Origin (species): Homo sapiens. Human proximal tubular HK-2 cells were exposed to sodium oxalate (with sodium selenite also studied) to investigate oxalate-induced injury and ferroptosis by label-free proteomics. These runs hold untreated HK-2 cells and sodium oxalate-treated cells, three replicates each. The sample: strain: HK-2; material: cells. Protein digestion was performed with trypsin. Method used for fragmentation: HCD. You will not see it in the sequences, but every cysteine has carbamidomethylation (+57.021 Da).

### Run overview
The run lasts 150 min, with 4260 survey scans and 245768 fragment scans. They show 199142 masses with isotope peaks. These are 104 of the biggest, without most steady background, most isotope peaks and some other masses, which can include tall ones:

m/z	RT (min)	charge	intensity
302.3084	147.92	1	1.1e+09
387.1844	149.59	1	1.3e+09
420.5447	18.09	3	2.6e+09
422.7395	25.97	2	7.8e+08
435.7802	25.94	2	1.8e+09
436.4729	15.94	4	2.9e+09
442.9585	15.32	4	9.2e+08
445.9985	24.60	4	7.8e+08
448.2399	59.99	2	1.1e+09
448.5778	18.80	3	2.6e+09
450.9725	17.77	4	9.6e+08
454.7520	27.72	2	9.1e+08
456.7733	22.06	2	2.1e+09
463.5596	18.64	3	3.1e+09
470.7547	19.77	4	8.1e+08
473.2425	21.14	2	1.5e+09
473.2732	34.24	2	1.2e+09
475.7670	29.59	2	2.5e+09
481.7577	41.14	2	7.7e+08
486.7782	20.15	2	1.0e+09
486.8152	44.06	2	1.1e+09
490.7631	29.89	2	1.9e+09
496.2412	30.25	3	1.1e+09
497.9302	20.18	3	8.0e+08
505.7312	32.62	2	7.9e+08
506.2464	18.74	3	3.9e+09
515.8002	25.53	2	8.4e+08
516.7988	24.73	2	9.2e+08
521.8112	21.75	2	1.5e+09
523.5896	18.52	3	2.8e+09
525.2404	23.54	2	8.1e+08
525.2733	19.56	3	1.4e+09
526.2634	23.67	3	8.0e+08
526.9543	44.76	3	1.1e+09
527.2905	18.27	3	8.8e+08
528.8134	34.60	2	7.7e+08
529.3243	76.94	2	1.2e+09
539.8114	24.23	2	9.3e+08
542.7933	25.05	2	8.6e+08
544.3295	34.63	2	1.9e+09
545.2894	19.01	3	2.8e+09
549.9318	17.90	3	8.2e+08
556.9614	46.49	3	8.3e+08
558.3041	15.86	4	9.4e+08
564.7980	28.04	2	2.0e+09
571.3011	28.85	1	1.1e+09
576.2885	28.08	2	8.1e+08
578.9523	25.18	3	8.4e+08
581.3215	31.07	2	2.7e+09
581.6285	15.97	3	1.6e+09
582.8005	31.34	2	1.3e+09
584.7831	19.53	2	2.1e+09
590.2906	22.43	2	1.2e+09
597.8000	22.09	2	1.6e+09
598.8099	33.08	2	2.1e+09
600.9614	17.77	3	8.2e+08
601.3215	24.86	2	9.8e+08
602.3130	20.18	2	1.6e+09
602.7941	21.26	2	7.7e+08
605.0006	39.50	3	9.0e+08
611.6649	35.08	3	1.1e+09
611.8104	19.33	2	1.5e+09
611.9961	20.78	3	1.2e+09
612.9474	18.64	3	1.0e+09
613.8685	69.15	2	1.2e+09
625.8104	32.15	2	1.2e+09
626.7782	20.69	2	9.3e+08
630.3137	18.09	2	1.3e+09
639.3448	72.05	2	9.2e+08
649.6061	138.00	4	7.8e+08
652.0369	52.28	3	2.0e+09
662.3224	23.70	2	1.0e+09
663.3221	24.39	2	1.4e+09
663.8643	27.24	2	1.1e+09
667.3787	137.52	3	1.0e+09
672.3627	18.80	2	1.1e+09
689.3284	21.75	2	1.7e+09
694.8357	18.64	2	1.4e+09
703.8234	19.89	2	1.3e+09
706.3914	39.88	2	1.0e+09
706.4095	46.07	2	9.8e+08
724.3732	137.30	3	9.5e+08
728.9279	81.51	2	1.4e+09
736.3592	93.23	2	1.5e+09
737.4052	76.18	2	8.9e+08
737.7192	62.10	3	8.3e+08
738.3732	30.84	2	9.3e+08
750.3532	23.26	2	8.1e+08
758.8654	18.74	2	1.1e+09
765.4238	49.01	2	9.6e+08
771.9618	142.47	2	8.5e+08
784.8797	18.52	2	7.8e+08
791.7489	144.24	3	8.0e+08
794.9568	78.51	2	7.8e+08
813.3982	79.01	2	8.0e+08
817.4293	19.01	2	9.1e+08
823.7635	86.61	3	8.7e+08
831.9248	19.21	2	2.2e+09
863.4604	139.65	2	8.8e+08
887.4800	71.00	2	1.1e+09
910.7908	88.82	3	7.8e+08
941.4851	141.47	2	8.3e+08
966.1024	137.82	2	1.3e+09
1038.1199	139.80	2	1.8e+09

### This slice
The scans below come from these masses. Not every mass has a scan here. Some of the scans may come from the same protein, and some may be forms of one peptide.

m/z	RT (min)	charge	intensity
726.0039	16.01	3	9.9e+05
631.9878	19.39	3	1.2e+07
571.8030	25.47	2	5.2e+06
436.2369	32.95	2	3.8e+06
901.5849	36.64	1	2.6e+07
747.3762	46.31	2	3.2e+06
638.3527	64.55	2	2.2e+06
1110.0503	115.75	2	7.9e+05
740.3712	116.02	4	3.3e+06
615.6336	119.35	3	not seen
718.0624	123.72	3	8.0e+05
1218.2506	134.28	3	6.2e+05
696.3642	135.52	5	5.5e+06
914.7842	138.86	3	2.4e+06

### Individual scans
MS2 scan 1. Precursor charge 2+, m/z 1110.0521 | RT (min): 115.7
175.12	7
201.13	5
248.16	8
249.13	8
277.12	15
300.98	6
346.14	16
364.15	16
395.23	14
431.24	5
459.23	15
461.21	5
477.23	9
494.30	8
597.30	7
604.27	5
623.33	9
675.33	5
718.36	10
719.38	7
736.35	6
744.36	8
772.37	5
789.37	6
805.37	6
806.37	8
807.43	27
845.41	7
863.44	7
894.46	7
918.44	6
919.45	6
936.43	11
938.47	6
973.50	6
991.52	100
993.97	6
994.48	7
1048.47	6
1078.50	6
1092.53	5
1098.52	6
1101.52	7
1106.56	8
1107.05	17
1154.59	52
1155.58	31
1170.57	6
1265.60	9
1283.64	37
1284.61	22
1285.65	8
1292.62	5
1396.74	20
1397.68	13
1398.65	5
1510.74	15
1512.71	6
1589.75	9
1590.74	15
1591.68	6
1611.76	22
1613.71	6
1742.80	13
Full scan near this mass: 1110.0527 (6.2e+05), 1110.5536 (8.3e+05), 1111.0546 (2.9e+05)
Interpreted peaks: y2 = 248.16; y3 = 395.23; y4 = 494.30; y7 = 807.43; y8 = 894.46; y9 = 991.52; y10 = 1154.59; y13 = 1510.74; y14 = 1611.76; y15 = 1742.80; b2 = 277.12; b3 = 364.15; b4 = 477.23; b8 = 936.43; y9-18 = 973.50; y11-18 = 1265.60; y16-18(2+) = 919.45; b3-18 = 346.14; b4-18 = 459.23; b7-18 = 805.37; b8-18 = 918.44; b9-17 = 1048.47; a2 = 249.13; precursor-17(2+) = 1101.52
Proposed peptides:
- FESIMTNLEYPSPSEVFTK (prob. 0.99)

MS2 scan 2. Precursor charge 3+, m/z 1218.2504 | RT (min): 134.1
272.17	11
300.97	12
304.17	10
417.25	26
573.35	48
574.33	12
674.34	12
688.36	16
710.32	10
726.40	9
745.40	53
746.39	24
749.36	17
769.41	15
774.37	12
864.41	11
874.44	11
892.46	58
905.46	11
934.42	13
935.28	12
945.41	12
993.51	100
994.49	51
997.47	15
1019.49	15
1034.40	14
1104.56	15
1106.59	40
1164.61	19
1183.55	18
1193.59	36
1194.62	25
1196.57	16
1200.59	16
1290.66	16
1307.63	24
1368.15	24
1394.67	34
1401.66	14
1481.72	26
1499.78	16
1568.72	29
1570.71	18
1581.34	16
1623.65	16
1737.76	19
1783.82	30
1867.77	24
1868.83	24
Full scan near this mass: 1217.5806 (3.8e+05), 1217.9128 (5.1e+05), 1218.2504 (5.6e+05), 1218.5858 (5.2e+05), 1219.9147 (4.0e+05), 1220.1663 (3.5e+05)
Interpreted peaks: y3 = 417.25; y6 = 688.36; y7 = 745.40; y8 = 892.46; y9 = 993.51; y10 = 1106.59; y13 = 1394.67; y14 = 1481.72; y17 = 1783.82; b16(2+) = 934.42; y8-18 = 874.44; y12-17 = 1290.66; y23-18(2+) = 1193.59; b14-18 = 1623.65
Proposed peptides:
- ADECSTWIFHGSYSILNTSSSNSLTFGDGVLER with an M+2 precursor (prob. 0.90)

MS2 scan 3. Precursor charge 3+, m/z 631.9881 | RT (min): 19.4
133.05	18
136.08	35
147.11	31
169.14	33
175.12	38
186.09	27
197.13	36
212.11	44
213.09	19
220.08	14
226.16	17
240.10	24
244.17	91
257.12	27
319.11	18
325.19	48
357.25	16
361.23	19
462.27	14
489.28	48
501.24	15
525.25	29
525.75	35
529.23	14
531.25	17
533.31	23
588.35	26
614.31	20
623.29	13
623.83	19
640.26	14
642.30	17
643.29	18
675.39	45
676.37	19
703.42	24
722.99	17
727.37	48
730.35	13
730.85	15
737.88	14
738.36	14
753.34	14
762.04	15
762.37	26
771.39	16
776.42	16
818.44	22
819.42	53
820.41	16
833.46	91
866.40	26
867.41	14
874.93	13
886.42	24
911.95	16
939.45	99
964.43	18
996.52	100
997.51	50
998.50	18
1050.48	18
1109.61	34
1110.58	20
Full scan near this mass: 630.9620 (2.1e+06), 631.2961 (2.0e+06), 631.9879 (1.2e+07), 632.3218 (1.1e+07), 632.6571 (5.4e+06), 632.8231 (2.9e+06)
Interpreted peaks: y1 = 175.12; y3 = 361.23; y4 = 489.28; y5 = 588.35; y6 = 675.39; y7 = 776.42; y8 = 833.46; y9 = 996.52; y10 = 1109.61; y11(2+) = 623.83; y13(2+) = 737.88; y14(2+) = 819.42; y16(2+) = 911.95; b3 = 257.12; b9(2+) = 531.25; y15-17(2+) = 874.93; b3-17 = 240.10; immonium Y = 136.08
Proposed peptides:
- AGQYNNHLYGTSVQSVR (prob. 0.99)

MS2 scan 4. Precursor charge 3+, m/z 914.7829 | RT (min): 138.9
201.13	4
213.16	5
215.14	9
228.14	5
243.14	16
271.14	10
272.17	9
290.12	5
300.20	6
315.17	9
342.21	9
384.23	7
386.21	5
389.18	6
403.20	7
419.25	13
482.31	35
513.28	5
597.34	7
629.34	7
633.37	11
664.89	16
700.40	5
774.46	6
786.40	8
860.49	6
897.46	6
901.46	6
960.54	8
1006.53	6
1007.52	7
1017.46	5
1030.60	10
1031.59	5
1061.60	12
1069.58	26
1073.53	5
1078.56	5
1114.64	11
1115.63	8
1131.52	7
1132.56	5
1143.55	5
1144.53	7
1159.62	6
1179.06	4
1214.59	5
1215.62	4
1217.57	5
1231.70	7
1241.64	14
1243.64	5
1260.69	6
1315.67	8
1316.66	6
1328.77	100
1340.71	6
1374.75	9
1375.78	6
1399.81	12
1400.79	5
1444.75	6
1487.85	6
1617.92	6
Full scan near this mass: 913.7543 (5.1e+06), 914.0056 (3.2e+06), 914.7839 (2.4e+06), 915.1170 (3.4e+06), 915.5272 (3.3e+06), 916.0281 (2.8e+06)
Interpreted peaks: y2 = 272.17; y4 = 482.31; y5 = 597.34; y9 = 1069.58; y11 = 1241.64; y12 = 1340.71; y19(2+) = 1143.55; y20(2+) = 1179.06; y21(2+) = 1214.59; b3 = 315.17; b4 = 386.21; internal QAA = 271.14
Proposed peptides:
- SVQAACDWLFSHVGDPFLDDPLPR (prob. 0.90)
Likely also present: ELVLNTEGINLPELFK (2+), giving b2 = 243.14; b3 = 342.21; y5 = 633.37; y9 = 1030.60; y12 = 1374.75

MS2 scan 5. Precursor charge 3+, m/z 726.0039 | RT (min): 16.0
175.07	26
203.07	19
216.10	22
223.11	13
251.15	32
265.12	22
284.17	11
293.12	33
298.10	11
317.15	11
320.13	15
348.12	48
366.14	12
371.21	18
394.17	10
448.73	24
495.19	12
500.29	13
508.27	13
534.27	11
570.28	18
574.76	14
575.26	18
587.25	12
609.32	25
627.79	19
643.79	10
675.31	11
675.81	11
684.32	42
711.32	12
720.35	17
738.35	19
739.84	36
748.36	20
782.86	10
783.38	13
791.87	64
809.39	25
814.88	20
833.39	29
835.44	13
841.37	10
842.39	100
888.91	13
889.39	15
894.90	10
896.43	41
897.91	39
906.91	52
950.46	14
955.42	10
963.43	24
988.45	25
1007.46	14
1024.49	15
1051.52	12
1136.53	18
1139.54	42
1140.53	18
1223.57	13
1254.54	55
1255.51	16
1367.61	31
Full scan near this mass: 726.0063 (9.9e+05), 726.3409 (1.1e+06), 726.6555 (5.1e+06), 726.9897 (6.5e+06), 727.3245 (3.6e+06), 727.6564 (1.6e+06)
Interpreted peaks: y5 = 534.27; y8 = 835.44; y9 = 950.46; y10 = 1136.53; y11 = 1223.57; y15(2+) = 814.88; y16(2+) = 894.90; y17(2+) = 963.43; b2 = 251.15
Proposed peptides:
- LHHCPGNHSWDSTISGSQR (prob. 0.90)
Likely also present: DSYETSQLDDQSAETHSHK (3+), giving b2 = 203.07; y2 = 284.17; y3 = 371.21; y5 = 609.32; y6 = 738.35; y7 = 809.39; y8 = 896.43; y9 = 1024.49; y11 = 1254.54

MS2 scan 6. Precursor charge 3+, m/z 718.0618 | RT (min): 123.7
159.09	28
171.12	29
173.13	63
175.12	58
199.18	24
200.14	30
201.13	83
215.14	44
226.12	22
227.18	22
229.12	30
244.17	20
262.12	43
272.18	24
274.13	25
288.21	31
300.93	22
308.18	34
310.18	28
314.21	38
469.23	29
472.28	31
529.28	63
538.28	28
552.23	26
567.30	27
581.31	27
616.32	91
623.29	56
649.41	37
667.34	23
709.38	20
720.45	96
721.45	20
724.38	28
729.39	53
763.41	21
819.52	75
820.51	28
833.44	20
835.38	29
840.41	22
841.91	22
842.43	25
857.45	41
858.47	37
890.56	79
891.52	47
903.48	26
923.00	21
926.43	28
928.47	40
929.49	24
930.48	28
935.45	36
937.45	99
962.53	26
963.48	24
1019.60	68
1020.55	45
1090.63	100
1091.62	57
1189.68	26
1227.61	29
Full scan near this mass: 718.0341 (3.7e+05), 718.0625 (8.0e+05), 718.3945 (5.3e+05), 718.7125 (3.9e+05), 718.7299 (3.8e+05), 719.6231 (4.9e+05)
Interpreted peaks: y1 = 175.12; y2 = 288.21; y5 = 649.41; y6 = 720.45; y7 = 819.52; y8 = 890.56; y9 = 1019.60; y10 = 1090.63; y11 = 1189.68; y16(2+) = 858.47; y17(2+) = 923.00; b2 = 171.12; b3 = 308.18; b6 = 623.29; b8 = 835.38; b9 = 963.48; b11(2+) = 567.30; b13(2+) = 667.34
Proposed peptides:
- AVHEDAPDKVAEAVATFLIR (prob. 0.99)

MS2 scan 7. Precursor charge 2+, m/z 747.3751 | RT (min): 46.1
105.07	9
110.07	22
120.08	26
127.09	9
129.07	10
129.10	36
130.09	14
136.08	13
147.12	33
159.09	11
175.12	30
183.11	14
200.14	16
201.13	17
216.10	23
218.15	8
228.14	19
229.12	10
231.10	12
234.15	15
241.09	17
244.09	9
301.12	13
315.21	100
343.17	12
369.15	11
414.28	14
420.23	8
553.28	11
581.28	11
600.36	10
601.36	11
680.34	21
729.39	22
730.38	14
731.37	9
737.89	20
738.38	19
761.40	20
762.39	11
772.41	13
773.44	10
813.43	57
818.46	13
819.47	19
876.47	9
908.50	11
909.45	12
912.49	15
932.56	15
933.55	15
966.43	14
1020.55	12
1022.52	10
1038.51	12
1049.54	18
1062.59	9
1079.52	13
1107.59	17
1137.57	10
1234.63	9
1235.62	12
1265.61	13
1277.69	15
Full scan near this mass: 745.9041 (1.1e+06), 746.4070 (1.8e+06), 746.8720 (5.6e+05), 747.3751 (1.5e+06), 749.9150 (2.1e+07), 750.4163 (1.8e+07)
Interpreted peaks: y1 = 147.12; y2 = 218.15; y3 = 315.21; y4 = 414.28; y5 = 600.36; y9 = 1020.55; y10 = 1107.59; y1-18 = 129.10; y1-17 = 130.09; y2-18 = 200.14; y2-17 = 201.13; b2-18 = 241.09; b3-18 = 369.15; a2 = 231.10; precursor-18(2+) = 738.38; immonium Y = 136.08; immonium W = 159.09
Proposed peptides:
- EEQSGSYIWVPAK (prob. 0.99)

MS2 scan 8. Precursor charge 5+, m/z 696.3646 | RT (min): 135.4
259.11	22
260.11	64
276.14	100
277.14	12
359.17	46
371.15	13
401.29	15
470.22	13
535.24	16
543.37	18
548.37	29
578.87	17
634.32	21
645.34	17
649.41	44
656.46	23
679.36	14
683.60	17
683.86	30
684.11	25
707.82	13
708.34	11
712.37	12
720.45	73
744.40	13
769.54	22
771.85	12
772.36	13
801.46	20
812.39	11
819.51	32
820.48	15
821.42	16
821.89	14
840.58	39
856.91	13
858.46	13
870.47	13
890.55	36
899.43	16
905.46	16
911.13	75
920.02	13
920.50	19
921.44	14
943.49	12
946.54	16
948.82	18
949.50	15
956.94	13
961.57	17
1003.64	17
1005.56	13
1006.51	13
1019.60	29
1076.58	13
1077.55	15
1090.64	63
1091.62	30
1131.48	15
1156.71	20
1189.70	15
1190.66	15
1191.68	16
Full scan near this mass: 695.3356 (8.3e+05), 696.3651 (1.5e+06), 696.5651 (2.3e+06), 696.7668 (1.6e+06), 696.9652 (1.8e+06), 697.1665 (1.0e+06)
Against scan 6, this peptide measures about 1325.62 Da heavier. Shared peaks include scan 6's y5, y6, y7, y8, y9, y10, y11 and y16(2+).
Interpreted peaks: y3 = 401.29; y4 = 548.37; y5 = 649.41; y6 = 720.45; y7 = 819.51; y8 = 890.55; y9 = 1019.60; y10 = 1090.64; y11 = 1189.70; y16(2+) = 858.46; y20(2+) = 1076.58; y25(3+) = 911.13; y26(3+) = 948.82; b2 = 276.14; b4 = 535.24; b5 = 634.32; b2-17 = 259.11
Proposed peptides:
- FQMQVLPQCGHAVHEDAPDKVAEAVATFLIR (prob. 0.90)

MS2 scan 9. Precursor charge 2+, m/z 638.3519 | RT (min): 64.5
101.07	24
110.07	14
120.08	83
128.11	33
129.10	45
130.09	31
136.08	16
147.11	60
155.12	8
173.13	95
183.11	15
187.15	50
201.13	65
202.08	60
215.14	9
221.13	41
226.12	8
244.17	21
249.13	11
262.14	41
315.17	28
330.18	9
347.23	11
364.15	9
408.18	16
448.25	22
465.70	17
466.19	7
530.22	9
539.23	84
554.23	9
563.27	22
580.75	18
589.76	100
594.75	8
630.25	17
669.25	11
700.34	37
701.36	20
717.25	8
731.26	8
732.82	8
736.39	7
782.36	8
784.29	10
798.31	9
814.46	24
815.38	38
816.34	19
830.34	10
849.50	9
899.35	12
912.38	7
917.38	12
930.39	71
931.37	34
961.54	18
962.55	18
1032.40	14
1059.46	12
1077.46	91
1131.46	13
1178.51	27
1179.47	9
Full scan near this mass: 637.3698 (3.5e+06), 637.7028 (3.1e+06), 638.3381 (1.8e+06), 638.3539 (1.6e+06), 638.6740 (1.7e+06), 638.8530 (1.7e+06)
Interpreted peaks: y1 = 147.11; y7 = 814.46; y8 = 961.54; b2 = 202.08; b3 = 315.17; y1-18 = 129.10; y1-17 = 130.09; immonium F = 120.08
Proposed peptides:
- SNLFLSCPIPK (prob. 0.99)

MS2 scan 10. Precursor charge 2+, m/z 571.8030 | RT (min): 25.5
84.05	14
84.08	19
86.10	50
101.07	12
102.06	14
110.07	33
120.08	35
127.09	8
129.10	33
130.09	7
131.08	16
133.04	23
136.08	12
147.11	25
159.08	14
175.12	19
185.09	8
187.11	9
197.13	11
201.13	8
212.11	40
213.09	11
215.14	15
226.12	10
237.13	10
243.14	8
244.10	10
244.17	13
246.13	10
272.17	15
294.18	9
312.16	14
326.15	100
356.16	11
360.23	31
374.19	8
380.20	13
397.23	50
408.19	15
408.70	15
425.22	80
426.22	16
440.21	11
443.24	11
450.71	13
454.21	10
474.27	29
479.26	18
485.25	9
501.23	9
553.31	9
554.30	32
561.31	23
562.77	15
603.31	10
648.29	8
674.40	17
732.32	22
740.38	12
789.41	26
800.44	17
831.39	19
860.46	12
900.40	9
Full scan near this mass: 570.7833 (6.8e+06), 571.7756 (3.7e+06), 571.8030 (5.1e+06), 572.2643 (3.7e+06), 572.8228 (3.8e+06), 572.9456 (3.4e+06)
Interpreted peaks: y1 = 175.12; y4 = 474.27; y5 = 561.31; y6 = 674.40; y7 = 789.41; y8 = 860.46; y9(2+) = 479.26; a2 = 101.07; immonium E-18 = 84.05; immonium L/I = 86.10; immonium E = 102.06
Proposed peptides:
- AGGPADLSGELR (prob. 0.95)

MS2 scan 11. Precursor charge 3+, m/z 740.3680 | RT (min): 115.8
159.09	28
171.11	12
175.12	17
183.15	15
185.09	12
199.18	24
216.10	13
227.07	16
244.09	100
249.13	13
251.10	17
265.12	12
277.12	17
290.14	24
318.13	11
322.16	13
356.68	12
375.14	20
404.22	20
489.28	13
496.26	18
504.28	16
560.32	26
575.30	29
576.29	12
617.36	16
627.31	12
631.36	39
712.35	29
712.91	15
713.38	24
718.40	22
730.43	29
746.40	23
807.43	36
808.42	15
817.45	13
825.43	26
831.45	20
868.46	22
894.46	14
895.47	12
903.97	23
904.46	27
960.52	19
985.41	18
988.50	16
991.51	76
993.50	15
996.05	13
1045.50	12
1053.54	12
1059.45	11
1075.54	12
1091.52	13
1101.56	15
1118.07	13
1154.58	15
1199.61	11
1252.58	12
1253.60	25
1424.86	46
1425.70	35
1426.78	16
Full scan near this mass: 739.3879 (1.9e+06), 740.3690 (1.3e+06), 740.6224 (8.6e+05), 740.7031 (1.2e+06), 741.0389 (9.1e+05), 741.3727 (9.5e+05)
The same neutral mass as scan 1, in a different charge state and at about the same time. The peaks in common include scan 1's b2, y7, y8, y9 and y10.
Interpreted peaks: y7 = 807.43; y7(2+) = 404.22; y8 = 894.46; y9 = 991.51; y9(2+) = 496.26; y10 = 1154.58; b2 = 277.12; a2 = 249.13
Proposed peptides:
- FESIMTNLEYPSPSEVFTK (prob. 0.90)

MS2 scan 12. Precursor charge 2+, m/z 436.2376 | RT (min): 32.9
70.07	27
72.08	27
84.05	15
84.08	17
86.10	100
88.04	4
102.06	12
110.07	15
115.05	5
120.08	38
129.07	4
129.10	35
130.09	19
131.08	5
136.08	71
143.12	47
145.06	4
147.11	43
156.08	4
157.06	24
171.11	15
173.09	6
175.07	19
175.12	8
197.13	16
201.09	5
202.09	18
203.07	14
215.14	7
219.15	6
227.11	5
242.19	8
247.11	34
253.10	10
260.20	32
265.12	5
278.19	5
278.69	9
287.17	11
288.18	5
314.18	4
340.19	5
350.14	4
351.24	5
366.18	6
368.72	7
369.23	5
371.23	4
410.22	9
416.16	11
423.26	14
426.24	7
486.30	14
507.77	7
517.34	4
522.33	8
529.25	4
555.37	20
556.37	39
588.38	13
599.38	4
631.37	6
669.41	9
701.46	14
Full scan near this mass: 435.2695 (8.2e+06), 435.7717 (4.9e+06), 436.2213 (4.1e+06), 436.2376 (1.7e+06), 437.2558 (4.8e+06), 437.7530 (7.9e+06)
Interpreted peaks: y1 = 147.11; y2 = 260.20; y3 = 423.26; y4 = 522.33; y5 = 669.41; b2 = 203.07; b3 = 350.14; y1-18 = 129.10; y1-17 = 130.09; a2 = 175.07; immonium V = 72.08; immonium K-17 = 84.08; immonium L/I = 86.10; immonium D = 88.04; immonium F = 120.08; immonium Y = 136.08
Proposed peptides:
- SDFVYLK (prob. 0.98)

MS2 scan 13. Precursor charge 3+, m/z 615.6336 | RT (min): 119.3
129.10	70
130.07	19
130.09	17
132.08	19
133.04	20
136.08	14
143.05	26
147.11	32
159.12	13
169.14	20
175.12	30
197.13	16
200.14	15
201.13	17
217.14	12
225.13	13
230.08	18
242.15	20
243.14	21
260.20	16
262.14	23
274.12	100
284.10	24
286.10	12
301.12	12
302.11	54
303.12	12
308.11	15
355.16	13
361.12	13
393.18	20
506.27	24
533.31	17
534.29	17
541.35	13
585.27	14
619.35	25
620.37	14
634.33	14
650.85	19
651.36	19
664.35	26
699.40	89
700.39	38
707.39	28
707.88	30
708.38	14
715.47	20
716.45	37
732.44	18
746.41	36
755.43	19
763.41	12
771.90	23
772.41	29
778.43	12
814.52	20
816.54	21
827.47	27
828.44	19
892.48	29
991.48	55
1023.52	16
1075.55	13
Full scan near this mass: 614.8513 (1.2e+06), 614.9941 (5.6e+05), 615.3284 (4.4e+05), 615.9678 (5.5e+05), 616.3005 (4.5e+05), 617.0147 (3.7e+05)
Interpreted peaks: y1 = 147.11; y2 = 262.14; y4 = 506.27; y5 = 619.35; y6 = 732.44; y7 = 892.48; b4 = 393.18; y1-18 = 129.10; y1-17 = 130.09; immonium C(cam) = 133.04
Proposed peptides:
- SGTFCLADTCLLLMDK (prob. 0.90)

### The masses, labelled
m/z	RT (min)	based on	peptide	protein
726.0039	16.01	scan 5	LHHCPGNHSWDSTISGSQR	RIPK2
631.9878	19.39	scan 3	AGQYNNHLYGTSVQSVR	DLG1
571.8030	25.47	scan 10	AGGPADLSGELR	DLG1 (or a close relative)
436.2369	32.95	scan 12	SDFVYLK	DLG1
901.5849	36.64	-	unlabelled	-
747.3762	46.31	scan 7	EEQSGSYIWVPAK	DLG1
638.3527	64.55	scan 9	SNLFLSCPIPK	PPME1
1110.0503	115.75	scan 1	FESIMTNLEYPSPSEVFTK	ZW10
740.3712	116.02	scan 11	FESIMTNLEYPSPSEVFTK	ZW10
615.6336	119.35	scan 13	SGTFCLADTCLLLMDK	PTPN1
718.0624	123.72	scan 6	AVHEDAPDKVAEAVATFLIR	PPME1
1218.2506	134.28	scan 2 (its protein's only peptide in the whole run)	ADECSTWIFHGSYSILNTSSSNSLTFGDGVLER with an M+2 precursor	UBASH3B (rests on one peptide)
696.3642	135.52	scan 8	FQMQVLPQCGHAVHEDAPDKVAEAVATFLIR	PPME1
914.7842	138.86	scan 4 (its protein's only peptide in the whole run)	SVQAACDWLFSHVGDPFLDDPLPR	UBASH3B (rests on one peptide)

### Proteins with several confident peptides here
- Scans 2 and 4: 2 peptides of Ubiquitin-associated and SH3 domain-containing protein B (UBASH3B, Q8TF42). These scans cover residues 65-88 and 317-349 of its 649 residues.
- Scans 3, 7, 10 and 12: 4 peptides of Disks large homolog 1 (DLG1, Q12959). These scans cover residues 395-401, 496-507, 781-797 and 889-901 of its 904 residues. 1 of the peptides could also come from a close relative.
- Scans 6, 8 and 9: 3 peptides of Protein phosphatase methylesterase 1 (PPME1, Q9Y570). These scans cover residues 306-316 and 339-369 of its 386 residues.